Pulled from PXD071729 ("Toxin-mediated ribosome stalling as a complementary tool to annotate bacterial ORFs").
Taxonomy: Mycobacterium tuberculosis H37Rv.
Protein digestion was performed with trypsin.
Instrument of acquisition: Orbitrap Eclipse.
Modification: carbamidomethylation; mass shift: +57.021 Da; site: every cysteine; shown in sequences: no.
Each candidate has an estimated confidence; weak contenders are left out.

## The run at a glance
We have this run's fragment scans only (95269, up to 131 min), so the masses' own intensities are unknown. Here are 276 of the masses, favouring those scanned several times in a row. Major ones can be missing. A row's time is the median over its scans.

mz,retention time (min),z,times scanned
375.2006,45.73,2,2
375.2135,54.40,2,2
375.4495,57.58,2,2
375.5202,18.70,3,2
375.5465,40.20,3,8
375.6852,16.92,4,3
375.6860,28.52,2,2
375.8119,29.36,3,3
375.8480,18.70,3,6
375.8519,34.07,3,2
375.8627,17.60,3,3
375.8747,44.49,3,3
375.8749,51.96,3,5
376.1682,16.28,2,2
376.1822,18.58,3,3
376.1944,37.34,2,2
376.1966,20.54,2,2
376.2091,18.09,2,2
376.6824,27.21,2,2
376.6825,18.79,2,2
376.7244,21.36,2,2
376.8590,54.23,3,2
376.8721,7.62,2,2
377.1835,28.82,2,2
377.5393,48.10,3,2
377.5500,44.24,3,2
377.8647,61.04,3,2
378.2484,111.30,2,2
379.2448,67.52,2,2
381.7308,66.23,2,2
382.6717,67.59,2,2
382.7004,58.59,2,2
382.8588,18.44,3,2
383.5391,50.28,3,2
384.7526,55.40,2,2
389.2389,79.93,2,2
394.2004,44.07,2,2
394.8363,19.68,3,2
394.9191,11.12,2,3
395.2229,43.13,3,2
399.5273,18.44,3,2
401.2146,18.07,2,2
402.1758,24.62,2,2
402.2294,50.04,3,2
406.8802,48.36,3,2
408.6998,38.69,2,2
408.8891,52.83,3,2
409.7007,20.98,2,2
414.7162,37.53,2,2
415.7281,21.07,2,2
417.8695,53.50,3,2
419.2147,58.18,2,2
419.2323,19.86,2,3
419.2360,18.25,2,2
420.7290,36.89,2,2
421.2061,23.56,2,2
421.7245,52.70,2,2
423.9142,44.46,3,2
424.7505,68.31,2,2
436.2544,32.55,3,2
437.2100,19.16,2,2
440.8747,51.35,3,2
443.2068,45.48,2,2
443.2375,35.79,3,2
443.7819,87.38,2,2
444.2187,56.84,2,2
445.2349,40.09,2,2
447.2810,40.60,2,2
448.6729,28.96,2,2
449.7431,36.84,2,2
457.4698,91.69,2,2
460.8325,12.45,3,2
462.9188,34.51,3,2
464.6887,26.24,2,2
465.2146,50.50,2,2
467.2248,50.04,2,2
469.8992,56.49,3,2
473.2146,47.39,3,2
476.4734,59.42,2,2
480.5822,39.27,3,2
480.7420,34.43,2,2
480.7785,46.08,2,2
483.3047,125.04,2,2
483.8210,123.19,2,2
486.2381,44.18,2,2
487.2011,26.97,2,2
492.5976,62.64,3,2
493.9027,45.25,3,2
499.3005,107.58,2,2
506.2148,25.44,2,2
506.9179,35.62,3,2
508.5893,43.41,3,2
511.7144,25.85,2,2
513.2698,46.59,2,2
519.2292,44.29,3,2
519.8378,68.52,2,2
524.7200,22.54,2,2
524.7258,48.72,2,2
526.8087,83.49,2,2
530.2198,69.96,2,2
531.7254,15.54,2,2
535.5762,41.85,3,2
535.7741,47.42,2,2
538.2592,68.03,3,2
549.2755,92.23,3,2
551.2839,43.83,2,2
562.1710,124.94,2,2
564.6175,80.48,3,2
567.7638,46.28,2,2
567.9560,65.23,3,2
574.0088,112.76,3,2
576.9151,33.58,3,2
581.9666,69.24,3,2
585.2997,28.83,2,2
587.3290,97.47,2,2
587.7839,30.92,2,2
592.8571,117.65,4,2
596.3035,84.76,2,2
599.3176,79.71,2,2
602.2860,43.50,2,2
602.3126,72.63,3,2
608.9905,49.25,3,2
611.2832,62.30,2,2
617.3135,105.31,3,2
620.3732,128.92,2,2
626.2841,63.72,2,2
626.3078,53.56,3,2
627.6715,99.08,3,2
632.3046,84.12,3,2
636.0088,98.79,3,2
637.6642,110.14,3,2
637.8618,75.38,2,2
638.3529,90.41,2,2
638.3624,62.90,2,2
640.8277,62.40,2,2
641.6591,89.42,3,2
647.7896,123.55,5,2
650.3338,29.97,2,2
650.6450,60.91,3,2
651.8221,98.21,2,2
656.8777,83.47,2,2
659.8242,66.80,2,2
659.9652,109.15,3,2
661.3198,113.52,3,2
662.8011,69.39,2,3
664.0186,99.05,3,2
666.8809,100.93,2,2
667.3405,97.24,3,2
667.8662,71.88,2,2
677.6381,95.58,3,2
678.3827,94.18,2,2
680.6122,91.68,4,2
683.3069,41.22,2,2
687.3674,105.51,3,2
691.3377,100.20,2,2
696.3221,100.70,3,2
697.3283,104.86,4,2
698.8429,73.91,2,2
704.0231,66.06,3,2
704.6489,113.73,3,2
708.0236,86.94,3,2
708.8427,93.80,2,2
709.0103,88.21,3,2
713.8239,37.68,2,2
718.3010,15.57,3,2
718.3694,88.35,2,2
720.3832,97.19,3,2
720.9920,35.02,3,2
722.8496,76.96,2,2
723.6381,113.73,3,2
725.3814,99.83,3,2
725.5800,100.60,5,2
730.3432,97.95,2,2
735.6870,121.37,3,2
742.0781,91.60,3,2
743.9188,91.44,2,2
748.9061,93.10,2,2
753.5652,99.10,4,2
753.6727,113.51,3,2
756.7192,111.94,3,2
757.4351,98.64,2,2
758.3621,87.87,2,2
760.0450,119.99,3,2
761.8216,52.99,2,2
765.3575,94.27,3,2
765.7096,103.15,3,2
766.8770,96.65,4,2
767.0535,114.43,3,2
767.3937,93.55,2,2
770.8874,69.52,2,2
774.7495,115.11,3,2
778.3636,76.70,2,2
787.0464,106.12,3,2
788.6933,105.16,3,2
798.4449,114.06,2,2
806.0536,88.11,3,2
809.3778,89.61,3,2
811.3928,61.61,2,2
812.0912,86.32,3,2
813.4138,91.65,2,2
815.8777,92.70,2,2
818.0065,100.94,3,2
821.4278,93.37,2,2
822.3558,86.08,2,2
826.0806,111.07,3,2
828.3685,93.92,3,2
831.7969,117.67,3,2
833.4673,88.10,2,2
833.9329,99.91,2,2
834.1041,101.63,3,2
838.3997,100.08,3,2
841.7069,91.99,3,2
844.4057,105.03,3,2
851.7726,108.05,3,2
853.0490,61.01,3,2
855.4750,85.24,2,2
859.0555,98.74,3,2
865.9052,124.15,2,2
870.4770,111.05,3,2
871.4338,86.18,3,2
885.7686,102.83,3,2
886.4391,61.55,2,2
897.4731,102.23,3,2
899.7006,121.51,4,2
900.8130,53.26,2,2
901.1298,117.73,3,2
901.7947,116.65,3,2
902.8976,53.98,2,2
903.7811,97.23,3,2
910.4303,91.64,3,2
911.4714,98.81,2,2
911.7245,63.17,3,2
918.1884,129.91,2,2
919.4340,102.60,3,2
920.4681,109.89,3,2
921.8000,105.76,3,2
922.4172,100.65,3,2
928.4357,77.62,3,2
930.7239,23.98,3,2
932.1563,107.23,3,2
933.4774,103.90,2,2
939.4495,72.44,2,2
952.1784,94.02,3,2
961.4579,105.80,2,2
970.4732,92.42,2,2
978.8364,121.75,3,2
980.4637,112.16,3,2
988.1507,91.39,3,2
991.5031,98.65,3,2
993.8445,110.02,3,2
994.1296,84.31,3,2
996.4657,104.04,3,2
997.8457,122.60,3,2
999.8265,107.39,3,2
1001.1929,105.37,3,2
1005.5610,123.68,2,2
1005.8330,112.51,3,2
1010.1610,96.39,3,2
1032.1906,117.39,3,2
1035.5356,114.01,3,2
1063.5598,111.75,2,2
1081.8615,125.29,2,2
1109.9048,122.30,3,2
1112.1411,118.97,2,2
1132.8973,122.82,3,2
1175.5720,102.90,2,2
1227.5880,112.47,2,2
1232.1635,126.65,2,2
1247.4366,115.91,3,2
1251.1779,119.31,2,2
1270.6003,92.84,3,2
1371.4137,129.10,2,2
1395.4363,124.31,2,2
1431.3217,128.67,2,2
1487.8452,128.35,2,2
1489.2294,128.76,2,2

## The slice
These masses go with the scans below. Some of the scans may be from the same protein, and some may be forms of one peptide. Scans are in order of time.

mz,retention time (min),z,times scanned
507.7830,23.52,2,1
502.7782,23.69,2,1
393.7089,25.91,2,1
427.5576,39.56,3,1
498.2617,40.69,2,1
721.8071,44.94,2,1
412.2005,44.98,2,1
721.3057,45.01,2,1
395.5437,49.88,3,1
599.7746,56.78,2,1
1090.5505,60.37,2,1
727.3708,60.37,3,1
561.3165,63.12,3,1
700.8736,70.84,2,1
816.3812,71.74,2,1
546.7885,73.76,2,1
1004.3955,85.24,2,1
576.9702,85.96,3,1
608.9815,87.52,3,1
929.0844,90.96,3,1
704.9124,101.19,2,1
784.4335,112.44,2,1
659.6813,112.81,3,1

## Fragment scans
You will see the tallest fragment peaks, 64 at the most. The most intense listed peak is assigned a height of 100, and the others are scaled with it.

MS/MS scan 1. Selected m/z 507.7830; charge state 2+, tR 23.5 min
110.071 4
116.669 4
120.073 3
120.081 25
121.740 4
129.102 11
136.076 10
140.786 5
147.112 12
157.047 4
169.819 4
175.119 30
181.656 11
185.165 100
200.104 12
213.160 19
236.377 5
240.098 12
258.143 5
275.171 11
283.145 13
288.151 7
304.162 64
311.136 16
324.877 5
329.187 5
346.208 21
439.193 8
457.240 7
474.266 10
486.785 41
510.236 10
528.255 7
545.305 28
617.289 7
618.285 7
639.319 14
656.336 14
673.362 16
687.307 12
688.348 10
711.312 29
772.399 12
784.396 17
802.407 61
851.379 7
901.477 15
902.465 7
Assignment: LVEQAQAQK
Conf.: confident, 99%
Peak identities:
y1-18	129.102
y1	147.112
a2	185.165
int. QA	200.104
b2	213.160
y2-17	258.143
y2	275.171
y3	346.208
y4-17	457.240
y4	474.266
y5	545.305
y6-17	656.336
y6	673.362
y7-18	784.396
y7	802.407
y8	901.477

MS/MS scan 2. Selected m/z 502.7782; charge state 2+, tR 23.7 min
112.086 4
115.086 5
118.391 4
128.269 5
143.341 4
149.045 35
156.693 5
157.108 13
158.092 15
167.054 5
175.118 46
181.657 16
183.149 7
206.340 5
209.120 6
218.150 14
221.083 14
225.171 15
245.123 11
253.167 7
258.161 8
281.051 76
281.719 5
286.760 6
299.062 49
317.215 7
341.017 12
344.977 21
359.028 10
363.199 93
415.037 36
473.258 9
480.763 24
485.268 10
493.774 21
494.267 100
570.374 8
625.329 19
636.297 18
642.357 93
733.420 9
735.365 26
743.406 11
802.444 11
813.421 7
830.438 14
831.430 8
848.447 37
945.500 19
Assignment: RLVGTDTSR
Conf.: confident, 99%
Peak identities:
imm. R-17	112.086
y1-18	157.108
y1-17	158.092
y1	175.118
y2-17	245.123
b2-17	253.167
y3	363.199
precursor-18^2+	493.774
precursor-17^2+	494.267
b6-17	625.329
y6	636.297
b6	642.357
y7	735.365
b7	743.406
a8	802.444
b8	830.438
y8-17	831.430
y8	848.447

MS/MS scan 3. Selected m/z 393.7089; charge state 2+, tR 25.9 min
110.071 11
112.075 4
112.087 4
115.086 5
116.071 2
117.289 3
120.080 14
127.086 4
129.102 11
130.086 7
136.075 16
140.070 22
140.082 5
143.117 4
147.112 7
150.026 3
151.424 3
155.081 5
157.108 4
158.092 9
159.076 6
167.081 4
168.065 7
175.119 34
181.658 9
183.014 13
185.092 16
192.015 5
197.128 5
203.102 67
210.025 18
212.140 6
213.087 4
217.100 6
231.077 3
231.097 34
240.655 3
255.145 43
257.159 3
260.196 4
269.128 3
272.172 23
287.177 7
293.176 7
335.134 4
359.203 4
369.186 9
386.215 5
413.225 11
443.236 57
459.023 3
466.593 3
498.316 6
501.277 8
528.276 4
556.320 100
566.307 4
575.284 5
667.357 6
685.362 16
Assignment: TELGNPR
Conf.: confident, 99%
Peak identities:
imm. R-17	112.087
y1-18	157.108
y1-17	158.092
y1	175.119
a2	203.102
b2-18	213.087
b2	231.097
y2-17	255.145
y2	272.172
y3-17	369.186
y3	386.215
y4	443.236
y5	556.320
y6-18	667.357
y6	685.362

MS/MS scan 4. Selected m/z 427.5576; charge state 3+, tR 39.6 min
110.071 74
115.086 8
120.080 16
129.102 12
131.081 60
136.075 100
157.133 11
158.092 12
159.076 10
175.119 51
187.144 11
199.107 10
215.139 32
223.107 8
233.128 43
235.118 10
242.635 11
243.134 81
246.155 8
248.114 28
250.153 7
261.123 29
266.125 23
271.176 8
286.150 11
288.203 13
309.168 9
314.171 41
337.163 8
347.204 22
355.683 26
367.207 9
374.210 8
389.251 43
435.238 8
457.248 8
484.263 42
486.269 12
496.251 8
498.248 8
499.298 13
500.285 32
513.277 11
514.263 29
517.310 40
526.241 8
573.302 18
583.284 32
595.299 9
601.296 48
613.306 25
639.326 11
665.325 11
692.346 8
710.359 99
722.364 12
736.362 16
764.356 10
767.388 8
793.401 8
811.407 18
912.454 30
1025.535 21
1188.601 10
Assignment: ERVESYQTLR
Conf.: confident, 99%
Peak identities:
imm. Y	136.075
y1-17	158.092
y1	175.119
y4-18^2+	250.153
y2-17	271.176
b2	286.150
y2	288.203
b3-18	367.207
y3	389.251
a4	486.269
b4-18	496.251
y4-18	499.298
y4-17	500.285
b4	514.263
y4	517.310
a5	573.302
b5-18	583.284
b5	601.296
a6	736.362
b6	764.356
Likely co-fragmented peptide: SAGAHPYLTTPEHTAR/4 at m/z 427.97, with b2 159.076, y2 246.155, y3 347.204, y4 484.263, y5 613.306, y6 710.359, y7 811.407, y8 912.454, y9 1025.535, y10 1188.601

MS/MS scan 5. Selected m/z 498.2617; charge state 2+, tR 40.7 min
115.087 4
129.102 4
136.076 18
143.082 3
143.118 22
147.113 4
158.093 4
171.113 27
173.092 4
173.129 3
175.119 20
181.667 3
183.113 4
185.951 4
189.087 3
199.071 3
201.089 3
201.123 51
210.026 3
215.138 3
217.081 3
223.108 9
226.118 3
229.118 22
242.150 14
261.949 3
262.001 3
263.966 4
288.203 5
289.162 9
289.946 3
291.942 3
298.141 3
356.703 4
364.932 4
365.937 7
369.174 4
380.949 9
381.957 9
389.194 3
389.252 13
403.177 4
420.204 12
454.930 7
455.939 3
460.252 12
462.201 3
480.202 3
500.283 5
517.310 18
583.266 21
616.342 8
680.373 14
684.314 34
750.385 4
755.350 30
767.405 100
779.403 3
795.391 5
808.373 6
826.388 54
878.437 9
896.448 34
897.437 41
Compared with scan 4, the neutral mass is about 285.14 Da lighter. Shared peaks include that scan's y1, y2, y3 and y4. Shifted by that mass: scan 4's b4 to 229.118 (b2 here).
Assignment: VESYQTLR
Conf.: confident, 99%
Peak identities:
imm. Y	136.076
y1-17	158.093
y1	175.119
int. ES-28	189.087
int. ES-18	199.071
a2	201.123
int. TL	215.138
int. ES	217.081
b2	229.118
y2	288.203
b3-18	298.141
y3	389.252
y4-17	500.283
y4	517.310
y5	680.373
y6-17	750.385
y6	767.405
y7-18	878.437
y7	896.448
Likely co-fragmented peptide: VAAATYMGGR/2 at m/z 498.75, with b2 171.113, b3 242.150, y3 289.162, y4 420.204, y5 583.266, y6 684.314, y7 755.350, y8 826.388

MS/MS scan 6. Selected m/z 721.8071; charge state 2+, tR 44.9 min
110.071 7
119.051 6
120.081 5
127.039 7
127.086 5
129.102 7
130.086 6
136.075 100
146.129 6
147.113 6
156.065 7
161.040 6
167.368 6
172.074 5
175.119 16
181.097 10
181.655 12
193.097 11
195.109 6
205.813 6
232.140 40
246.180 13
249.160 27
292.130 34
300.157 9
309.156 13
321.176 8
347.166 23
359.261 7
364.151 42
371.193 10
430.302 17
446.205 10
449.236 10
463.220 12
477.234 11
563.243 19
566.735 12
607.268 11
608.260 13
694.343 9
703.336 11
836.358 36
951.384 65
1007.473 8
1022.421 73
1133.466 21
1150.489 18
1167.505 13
Assignment: AGYQADLCTDDGR at M+1
Conf.: confident, 99%
Peak identities:
imm. Y	136.075
y1	175.119
y2	232.140
b3	292.130
int. ADL	300.157
y3	347.166
y5	563.243
y10-18^2+	566.735
y7	836.358
y8	951.384
y9	1022.421
y10	1150.489

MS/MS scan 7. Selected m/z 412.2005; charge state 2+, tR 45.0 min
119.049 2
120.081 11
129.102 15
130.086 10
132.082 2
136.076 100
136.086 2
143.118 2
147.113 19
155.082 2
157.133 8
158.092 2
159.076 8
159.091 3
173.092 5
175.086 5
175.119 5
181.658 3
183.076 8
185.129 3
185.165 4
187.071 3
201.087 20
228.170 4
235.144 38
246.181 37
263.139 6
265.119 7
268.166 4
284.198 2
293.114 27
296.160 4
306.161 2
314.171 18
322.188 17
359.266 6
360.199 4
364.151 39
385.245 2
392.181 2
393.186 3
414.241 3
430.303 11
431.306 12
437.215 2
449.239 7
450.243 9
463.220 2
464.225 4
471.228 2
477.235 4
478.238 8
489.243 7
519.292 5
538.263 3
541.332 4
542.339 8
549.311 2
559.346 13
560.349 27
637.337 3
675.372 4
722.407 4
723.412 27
Assignment: DAVTDFR
Conf.: fairly confident, 90%
Peak identities:
imm. F	120.081
y1-17	158.092
a2	159.076
y1	175.119
b2	187.071
y2	322.188
y3	437.215
y4	538.263
y5	637.337
Likely co-fragmented peptide: VYEAIVK/2 at m/z 411.24, with y1 147.113, y2 246.181, b2 263.139, y3 359.266, b3 392.181, y4 430.303, b4 463.220, y5 559.346, b6 675.372, y6 722.407

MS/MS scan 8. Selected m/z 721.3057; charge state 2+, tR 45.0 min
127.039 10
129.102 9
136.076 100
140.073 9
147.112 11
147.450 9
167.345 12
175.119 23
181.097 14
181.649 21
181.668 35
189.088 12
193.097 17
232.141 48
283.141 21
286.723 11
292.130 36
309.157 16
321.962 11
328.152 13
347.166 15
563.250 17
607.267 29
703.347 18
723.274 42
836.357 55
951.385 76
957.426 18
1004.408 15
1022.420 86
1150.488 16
Assignment: AGYQADLCTDDGR
Conf.: confident, 99%
Peak identities:
imm. Y	136.076
y1	175.119
y2	232.141
b3	292.130
y3	347.166
y5	563.250
y6	723.274
y7	836.357
y8	951.385
y9-18	1004.408
y9	1022.420
y10	1150.488

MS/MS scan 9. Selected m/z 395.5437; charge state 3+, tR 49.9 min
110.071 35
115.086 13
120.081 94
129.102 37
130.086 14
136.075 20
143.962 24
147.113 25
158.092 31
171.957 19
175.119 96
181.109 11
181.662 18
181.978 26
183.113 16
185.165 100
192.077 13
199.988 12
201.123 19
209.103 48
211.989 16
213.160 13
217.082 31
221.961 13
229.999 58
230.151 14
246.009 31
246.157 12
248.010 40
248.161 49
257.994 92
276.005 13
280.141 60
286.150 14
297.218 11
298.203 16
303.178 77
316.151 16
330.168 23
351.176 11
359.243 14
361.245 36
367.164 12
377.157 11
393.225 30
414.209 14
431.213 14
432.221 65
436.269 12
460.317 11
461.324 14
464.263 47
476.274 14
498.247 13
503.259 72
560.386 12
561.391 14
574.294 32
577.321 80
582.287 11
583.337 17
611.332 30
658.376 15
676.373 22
Assignment: AHALAFAAEGAR
Conf.: confident, 99%
Peak identities:
imm. H	110.071
imm. F	120.081
y1-17	158.092
y1	175.119
a2	181.109
b2	209.103
y2	246.157
b3	280.141
y3-17	286.150
y3	303.178
b4	393.225
y4-18	414.209
y4	432.221
a5	436.269
b5	464.263
y5	503.259
y6	574.294
a6	583.337
b6	611.332

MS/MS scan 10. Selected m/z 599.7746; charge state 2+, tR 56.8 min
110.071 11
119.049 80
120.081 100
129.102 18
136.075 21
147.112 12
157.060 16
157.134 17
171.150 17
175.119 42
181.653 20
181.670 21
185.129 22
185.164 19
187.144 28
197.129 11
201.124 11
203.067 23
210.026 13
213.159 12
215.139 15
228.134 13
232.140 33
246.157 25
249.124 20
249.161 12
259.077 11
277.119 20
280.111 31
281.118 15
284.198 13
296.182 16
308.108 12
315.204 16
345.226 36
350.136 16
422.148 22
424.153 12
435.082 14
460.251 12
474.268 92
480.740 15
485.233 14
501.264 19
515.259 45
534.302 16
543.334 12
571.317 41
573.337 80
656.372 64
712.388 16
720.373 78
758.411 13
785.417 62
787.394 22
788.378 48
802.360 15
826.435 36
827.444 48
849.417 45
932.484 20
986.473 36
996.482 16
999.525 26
Assignment: SDFEM[+15.9949]VEVAR
Conf.: confident, 99%
Peak identities:
imm. F	120.081
y1	175.119
b2	203.067
y2	246.157
y3	345.226
b3	350.136
int. FEM[+15.9949]	424.153
y4	474.268
y5	573.337
y6-64	656.372
y6	720.373
y7-64	785.417
y7	849.417
y8-64	932.484
y8	996.482

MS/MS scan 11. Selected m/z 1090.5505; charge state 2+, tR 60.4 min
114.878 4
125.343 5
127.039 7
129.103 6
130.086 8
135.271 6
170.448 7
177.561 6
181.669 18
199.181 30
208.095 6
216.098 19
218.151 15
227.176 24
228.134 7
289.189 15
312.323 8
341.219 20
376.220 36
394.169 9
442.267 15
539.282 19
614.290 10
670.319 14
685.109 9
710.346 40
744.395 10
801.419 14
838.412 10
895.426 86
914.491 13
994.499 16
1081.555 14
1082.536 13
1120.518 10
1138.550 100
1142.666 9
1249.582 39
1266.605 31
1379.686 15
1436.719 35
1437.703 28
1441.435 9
Assignment: IINTSSGAGLQGSVGQGNYSAAK
Conf.: confident, 99%
Peak identities:
y1-18	129.103
y1-17	130.086
a2	199.181
int. NT	216.098
y2	218.151
b2	227.176
int. IN	228.134
y3	289.189
b3	341.219
y4	376.220
b4	442.267
y5	539.282
y7	710.346
b8	744.395
b9	801.419
y8	838.412
y9	895.426
b10	914.491
y10	994.499
precursor-18^2+	1081.555
b12-17	1082.536
y12	1138.550
y13-17	1249.582
y13	1266.605
y14	1379.686
y15	1436.719

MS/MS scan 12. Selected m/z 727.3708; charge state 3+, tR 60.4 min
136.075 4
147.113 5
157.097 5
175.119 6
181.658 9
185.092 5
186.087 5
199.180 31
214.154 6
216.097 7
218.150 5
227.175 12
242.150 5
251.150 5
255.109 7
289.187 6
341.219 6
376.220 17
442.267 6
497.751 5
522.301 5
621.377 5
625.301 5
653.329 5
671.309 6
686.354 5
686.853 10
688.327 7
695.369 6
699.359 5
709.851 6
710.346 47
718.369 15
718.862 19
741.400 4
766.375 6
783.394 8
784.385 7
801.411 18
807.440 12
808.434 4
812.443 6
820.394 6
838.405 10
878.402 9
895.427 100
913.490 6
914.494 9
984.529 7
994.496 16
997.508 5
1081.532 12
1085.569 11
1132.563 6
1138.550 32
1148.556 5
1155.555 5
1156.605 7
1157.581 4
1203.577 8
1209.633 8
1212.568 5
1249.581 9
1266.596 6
Same neutral mass as scan 11, in a different charge state and at about the same time. Shared peaks include that scan's y2, y3, y4, y7, y8, y9, y10 and y12.
Assignment: IINTSSGAGLQGSVGQGNYSAAK
Conf.: confident, 99%
Peak identities:
imm. Y	136.075
y1	147.113
int. VG	157.097
int. QG	186.087
a2	199.180
int. NT	216.097
y2	218.150
b2	227.175
y3	289.187
b3	341.219
y4	376.220
b4	442.267
y10^2+	497.751
y6	653.329
y15-18^2+	709.851
y7	710.346
y15^2+	718.862
b9-18	783.394
b9-17	784.385
b9	801.411
y8-18	820.394
y8	838.405
y9-17	878.402
y9	895.427
b10	914.494
y10	994.496
y11	1081.532
y12	1138.550
y13-17	1249.581
Likely co-fragmented peptide: QLGSGGM[+15.9949]GEVYLAR/2 at m/z 727.36, with y1 175.119, b2 242.150, y4 522.301, y5 621.377, y7 807.440, y12 1212.568

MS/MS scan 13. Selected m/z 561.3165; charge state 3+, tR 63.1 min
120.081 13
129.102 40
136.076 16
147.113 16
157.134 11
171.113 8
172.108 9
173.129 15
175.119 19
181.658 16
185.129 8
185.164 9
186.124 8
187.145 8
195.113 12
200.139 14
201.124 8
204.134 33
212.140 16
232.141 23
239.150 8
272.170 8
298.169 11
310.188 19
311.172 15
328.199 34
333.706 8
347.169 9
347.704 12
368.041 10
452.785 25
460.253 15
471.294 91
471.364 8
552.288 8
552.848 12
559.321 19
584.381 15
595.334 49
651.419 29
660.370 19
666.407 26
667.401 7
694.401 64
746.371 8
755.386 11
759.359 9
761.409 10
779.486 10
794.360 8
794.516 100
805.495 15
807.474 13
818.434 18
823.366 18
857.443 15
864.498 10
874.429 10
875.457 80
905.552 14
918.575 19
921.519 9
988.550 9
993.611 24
Assignment: VRPGGQVIGGTTVLDGR
Conf.: confident, 99%
Peak identities:
b2-17^2+	120.081
y1	175.119
y2	232.141
b2-17	239.150
b6^2+	298.169
y3	347.169
b7^2+	347.704
y4	460.253
y5	559.321
b6	595.334
y6	660.370
a7	666.407
b7	694.401
y7	761.409
a8	779.486
b8	807.474
y8	818.434
y9-18	857.443
b9	864.498
y9	875.457
b10	921.519
y10	988.550
Likely co-fragmented peptide: KAQPLLPGIGK/2 at m/z 561.35, with y1 147.113, b2 200.139, y2 204.134, b3 328.199, y5 471.294, y6 584.381, b6 651.419, y8 794.516, b8 805.495, b9 918.575, y10 993.611

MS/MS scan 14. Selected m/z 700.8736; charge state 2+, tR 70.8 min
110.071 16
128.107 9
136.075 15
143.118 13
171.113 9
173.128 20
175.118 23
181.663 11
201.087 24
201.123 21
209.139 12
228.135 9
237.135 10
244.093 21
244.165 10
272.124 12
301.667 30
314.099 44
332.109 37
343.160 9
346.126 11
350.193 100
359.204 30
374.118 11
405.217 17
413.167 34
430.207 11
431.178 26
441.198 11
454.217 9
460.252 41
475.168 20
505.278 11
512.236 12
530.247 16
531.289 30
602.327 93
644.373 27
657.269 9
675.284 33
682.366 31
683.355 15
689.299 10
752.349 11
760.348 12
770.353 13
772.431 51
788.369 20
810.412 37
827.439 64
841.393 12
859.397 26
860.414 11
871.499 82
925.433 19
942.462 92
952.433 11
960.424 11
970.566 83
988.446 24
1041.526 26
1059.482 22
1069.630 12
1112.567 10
Assignment: DDTVVVQLATPSR
Conf.: confident, 99%
Peak identities:
y1	175.118
b3-18	314.099
b3	332.109
y3	359.204
b4-18	413.167
b4	431.178
y4	460.252
b5-18	512.236
b5	530.247
y5	531.289
y6	644.373
y7	772.431
y8	871.499
y9	970.566
y10	1069.630
Likely co-fragmented peptide: VTTDEEIAEAVDQPPQTTR/3 at m/z 700.68, with b2 201.123, y5 602.327, b6 675.284, b7 788.369, y7 827.439, y8 942.462, b9 988.446, y9 1041.526, b10 1059.482, y10 1112.567

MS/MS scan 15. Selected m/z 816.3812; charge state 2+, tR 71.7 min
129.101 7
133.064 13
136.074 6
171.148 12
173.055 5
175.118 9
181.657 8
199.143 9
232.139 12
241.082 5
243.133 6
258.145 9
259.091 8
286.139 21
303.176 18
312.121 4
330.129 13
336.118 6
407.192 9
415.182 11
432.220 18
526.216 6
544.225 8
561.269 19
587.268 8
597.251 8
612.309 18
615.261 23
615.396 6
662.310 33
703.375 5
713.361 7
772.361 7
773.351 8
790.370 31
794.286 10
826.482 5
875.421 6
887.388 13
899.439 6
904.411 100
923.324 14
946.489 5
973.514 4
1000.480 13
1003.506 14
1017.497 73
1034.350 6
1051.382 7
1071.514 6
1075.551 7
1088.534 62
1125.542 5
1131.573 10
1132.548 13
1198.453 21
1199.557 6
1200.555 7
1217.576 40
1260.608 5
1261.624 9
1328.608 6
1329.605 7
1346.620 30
Assignment: DGIEEALNQTEEAGR
Conf.: confident, 99%
Peak identities:
b2	173.055
y1	175.118
y2	232.139
int. EE-18	241.082
int. IE	243.133
a3	258.145
int. EE	259.091
b3	286.139
y3	303.176
int. EEA-18	312.121
int. EEA	330.129
b4	415.182
y4	432.220
b5-18	526.216
b5	544.225
y5	561.269
a6	587.268
b6-18	597.251
b6	615.261
y6	662.310
y7-18	772.361
y7-17	773.351
y7	790.370
y8-17	887.388
y8	904.411
y9	1017.497
y10	1088.534
y11-18	1199.557
y11-18 13C	1200.555
y11	1217.576
y12-18	1328.608
y12-18 13C	1329.605
y12	1346.620

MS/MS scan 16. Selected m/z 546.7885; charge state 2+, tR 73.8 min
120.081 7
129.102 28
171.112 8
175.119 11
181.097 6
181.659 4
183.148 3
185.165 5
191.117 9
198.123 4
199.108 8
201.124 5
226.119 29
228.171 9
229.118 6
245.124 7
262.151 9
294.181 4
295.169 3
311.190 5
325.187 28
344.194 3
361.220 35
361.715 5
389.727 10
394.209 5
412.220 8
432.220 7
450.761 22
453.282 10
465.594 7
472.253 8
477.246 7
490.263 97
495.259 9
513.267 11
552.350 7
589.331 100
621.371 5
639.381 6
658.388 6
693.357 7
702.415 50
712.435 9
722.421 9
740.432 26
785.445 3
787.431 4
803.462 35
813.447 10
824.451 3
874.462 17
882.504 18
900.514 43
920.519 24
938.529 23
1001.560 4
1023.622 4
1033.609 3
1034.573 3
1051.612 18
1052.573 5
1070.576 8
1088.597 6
Assignment: AFSELLAEGR
Conf.: fairly confident, 90%
Peak identities:
imm. F	120.081
y1	175.119
a2	191.117
y4	432.220
y6	658.388
y7	787.431
y8	874.462
Likely co-fragmented peptide: KVPQVSTPTLVEVSR/3 at m/z 547.32, with b2 228.171, y2 262.151, y3 361.220, b4 453.282, y4 490.263, b5 552.350, y5 589.331, b6 639.381, y6 702.415, b7 740.432, y7 803.462, y8 900.514, b9 938.529, y9 1001.560, b10 1051.612, y10 1088.597

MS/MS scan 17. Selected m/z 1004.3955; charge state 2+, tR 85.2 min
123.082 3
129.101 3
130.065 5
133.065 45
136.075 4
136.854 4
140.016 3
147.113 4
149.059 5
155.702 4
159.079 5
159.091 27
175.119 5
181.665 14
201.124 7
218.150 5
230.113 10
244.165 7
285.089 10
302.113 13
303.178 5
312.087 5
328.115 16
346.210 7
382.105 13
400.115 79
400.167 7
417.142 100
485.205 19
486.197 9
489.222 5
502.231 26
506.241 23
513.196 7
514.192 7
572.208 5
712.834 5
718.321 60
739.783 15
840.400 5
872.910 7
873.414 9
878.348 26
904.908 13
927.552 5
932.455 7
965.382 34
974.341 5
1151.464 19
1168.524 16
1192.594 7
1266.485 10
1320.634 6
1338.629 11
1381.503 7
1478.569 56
Assignment: WDDIPDDWSCPDCGAAK
Conf.: confident, 99%
Peak identities:
y1-18	129.101
y1	147.113
imm. W	159.091
y2-17	201.124
y2	218.150
b2	302.113
int. PDD	328.115
y4	346.210
b3	417.142
y5-17	489.222
y5	506.241
int. PDDW	514.192
y7	718.321
y13^2+	739.783
y8	878.348
y9	965.382
y10	1151.464
y11	1266.485
y12	1381.503
y13	1478.569

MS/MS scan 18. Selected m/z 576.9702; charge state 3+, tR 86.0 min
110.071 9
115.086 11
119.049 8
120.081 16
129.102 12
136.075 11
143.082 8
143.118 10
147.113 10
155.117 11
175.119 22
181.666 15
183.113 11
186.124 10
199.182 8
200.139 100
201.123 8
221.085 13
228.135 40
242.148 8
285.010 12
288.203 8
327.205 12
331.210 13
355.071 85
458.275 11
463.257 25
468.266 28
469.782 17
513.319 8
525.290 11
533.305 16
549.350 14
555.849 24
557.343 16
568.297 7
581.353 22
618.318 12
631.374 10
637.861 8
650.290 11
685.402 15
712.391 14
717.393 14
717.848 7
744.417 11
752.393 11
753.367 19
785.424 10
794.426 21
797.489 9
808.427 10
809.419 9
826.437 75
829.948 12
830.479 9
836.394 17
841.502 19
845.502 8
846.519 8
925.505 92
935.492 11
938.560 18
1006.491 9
Assignment: no confident match
Part of the spectrum fits: NIVNMLHGVR/2 at m/z 576.82, with y1 175.119, b2 228.135, b3 327.205, y3 331.210, y4 468.266, y5 581.353, y6 712.391, y7 826.437, y8 925.505

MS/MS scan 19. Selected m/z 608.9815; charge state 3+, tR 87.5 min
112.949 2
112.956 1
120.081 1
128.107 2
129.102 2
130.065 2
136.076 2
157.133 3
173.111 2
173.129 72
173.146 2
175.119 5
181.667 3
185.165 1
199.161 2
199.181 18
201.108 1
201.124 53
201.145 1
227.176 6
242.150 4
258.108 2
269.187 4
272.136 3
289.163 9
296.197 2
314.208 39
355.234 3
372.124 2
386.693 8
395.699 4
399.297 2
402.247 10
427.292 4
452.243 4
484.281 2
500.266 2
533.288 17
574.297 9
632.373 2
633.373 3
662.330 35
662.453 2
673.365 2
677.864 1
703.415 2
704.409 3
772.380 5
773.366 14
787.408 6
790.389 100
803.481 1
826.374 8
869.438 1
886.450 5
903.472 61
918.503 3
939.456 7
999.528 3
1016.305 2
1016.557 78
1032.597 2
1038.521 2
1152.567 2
Assignment: FRTEYEIVNVGDINR
Conf.: fairly confident, 90%
Peak identities:
imm. F	120.081
imm. Y	136.076
y1	175.119
y2-17	272.136
y2	289.163
y3	402.247
y5	574.297
y6	673.365
y7	787.408
b6	826.374
b7	939.456
b8	1038.521
b9	1152.567
Likely co-fragmented peptide: TVLIQEMINR/2 at m/z 608.84, with b2 201.124, b3 314.208, b4 427.292, y4 533.288, y5 662.330, y6 790.389, y7 903.472, y8 1016.557

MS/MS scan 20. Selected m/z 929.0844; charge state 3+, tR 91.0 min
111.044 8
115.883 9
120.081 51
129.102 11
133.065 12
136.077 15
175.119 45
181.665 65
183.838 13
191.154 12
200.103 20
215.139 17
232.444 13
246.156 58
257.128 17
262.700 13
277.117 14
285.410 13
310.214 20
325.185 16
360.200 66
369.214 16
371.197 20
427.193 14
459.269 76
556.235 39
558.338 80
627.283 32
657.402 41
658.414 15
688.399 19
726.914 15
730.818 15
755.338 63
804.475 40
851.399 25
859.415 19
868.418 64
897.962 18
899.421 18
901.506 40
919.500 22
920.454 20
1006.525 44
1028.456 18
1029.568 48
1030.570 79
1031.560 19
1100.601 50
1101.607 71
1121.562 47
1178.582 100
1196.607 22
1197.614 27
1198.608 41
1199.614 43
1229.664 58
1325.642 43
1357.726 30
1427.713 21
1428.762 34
Assignment: PSGGQEAQICDSETFGDSDFVVVANR
Conf.: confident, 99%
Peak identities:
imm. F	120.081
y1	175.119
int. AQ	200.103
y3	360.200
b5	427.193
y4	459.269
b6	556.235
y5	558.338
b7	627.283
y6	657.402
b8	755.338
y7	804.475
b9-17	851.399
b9	868.418
y8	919.500
y9	1006.525
b10	1028.456
y10	1121.562
y11	1178.582
y12	1325.642

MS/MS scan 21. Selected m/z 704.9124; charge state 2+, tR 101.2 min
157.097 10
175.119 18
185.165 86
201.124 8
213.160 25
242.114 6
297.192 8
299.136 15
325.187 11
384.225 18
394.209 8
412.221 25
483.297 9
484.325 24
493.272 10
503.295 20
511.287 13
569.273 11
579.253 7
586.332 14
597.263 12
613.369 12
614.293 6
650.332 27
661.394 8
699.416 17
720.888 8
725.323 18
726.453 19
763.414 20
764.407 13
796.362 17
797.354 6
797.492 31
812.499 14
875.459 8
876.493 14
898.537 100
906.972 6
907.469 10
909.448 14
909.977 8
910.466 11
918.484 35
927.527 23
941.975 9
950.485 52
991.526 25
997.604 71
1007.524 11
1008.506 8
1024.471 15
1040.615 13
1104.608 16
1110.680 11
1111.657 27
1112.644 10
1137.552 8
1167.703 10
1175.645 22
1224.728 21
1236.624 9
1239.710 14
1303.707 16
Assignment: SPGGLVTALEPVLR
Conf.: confident, 99%
Peak identities:
a2	157.097
y1	175.119
b3	242.114
b4	299.136
int. PGGL	325.187
a5	384.225
b5-18	394.209
b5	412.221
a6	483.297
y4	484.325
b6-18	493.272
b6	511.287
y5	613.369
y13^2+	661.394
y6	726.453
y7	797.492
y8	898.537
y9	997.604
y10	1110.680
y11	1167.703
y12	1224.728
Likely co-fragmented peptide: VLSGLDSHQAIDLLM[+15.9949]SQLR/3 at m/z 704.71, with b2 213.160, y4 503.295, y5 650.332, y6 763.414, y7 876.493, y8 991.526, b10 1008.506, y9 1104.608, y10 1175.645, b12 1236.624, y11 1303.707

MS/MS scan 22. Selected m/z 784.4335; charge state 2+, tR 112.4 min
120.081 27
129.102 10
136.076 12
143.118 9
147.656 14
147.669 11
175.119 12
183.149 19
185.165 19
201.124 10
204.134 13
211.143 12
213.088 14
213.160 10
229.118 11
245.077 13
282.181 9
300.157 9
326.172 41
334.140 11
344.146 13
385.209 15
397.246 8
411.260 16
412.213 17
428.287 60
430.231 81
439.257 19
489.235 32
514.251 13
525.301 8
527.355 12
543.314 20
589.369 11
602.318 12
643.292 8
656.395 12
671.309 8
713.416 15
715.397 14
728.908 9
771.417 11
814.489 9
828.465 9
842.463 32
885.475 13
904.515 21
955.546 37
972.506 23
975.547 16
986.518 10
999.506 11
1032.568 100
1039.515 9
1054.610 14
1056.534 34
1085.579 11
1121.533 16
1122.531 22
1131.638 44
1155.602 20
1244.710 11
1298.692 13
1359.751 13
Assignment: VGIDEVIADILPEGK
Conf.: confident, 99%
Peak identities:
a2	129.102
y2	204.134
int. IAD	300.157
int. DEV	344.146
b4	385.209
y4	430.231
int. DILP	439.257
b5	514.251
y5-18	525.301
y5	543.314
y6	656.395
y7	771.417
y8	842.463
y9	955.546
y10	1054.610
y12	1298.692
Likely co-fragmented peptide: LVGDVPIYDIIVGNGDGEVPLAK/3 at m/z 785.09, with b2 213.160, y4 428.287, y5 527.355, y7 713.416, b9 972.506, y10 999.506, y11 1056.534, y12 1155.602

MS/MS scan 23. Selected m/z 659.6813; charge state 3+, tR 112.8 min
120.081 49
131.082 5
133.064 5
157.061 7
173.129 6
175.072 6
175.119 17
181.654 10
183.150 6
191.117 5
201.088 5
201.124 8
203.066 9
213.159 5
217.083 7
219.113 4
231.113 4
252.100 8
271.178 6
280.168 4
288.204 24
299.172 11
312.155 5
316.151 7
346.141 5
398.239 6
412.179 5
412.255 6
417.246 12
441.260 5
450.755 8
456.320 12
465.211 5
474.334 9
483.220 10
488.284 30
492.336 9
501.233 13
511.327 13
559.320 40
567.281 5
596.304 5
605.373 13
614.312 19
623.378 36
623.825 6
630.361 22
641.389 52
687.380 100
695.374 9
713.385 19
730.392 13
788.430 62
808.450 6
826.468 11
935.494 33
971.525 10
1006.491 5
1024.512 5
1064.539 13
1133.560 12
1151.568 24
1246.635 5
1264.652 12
Assignment: SDLGGALVLSEFTGAAAELR
Conf.: confident, 99%
Peak identities:
imm. F	120.081
int. LS-28	173.129
a2	175.072
y1	175.119
int. AE	201.088
int. LS	201.124
b2	203.066
int. LV	213.159
int. SE	217.083
y2-17	271.178
y5^2+	280.168
y2	288.204
int. LGGA	299.172
b3	316.151
b5-18	412.179
y3	417.246
b6-18	483.220
y4	488.284
b6	501.233
y5	559.320
y11-18^2+	567.281
b7-18	596.304
b7	614.312
y12-18^2+	623.825
y6	630.361
y7	687.380
b8-18	695.374
b8	713.385
y14-17^2+	730.392
y8	788.430
b9-18	808.450
b9	826.468
y9	935.494
y10	1064.539
y11-18	1133.560
y11	1151.568
y12-18	1246.635
y12	1264.652

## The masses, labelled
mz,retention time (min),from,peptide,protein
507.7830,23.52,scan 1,LVEQAQAQK,ctpA
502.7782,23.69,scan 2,RLVGTDTSR,otsA
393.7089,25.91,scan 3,TELGNPR,otsA
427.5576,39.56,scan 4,ERVESYQTLR,otsA
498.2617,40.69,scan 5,VESYQTLR,otsA
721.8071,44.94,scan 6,AGYQADLCTDDGR at M+1,ctpA
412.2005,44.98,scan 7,DAVTDFR,ctpA
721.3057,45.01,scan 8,AGYQADLCTDDGR,ctpA
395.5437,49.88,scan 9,AHALAFAAEGAR,Probable short-chain type dehydrogenase/reductase (P71853)
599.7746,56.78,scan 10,SDFEM[+15.9949]VEVAR,rubB
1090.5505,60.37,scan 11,IINTSSGAGLQGSVGQGNYSAAK,Probable short-chain type dehydrogenase/reductase (P71853)
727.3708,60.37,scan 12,IINTSSGAGLQGSVGQGNYSAAK,Probable short-chain type dehydrogenase/reductase (P71853)
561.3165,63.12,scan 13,VRPGGQVIGGTTVLDGR,ctpA
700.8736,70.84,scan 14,DDTVVVQLATPSR,otsA
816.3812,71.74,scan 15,DGIEEALNQTEEAGR,otsA
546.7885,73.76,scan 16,AFSELLAEGR,otsA
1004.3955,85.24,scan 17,WDDIPDDWSCPDCGAAK,rubB
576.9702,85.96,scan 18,unlabelled,-
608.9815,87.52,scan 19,FRTEYEIVNVGDINR,rplO
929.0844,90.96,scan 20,PSGGQEAQICDSETFGDSDFVVVANR,otsA
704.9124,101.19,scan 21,SPGGLVTALEPVLR,otsA
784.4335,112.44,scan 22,VGIDEVIADILPEGK,ctpA
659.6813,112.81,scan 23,SDLGGALVLSEFTGAAAELR,otsA

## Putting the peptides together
- Scans 1, 6, 7, 8, 13 and 22: 5 peptides of Copper-exporting P-type ATPase (ctpA, P9WPU1). These scans cover residues 73-85, 304-320, 340-348, 496-502 and 604-618 of its 761 residues.
- Scans 2, 3, 4, 5, 14, 15, 16, 20, 21 and 23: 10 peptides of Trehalose-6-phosphate synthase (otsA, P9WN11). These scans cover residues 3-28, 46-59, 231-239, 290-296, 317-326, 330-352, 417-436 and 451-465 of its 500 residues.
- Scans 9, 11 and 12: 2 peptides of Probable short-chain type dehydrogenase/reductase (Rv3548c, P71853). These scans cover residues 21-32 and 156-178 of its 304 residues.
- Scans 10 and 17: 2 peptides of Rubredoxin (rubB, I6YFL7). These scans cover residues 33-59 of its 60 residues.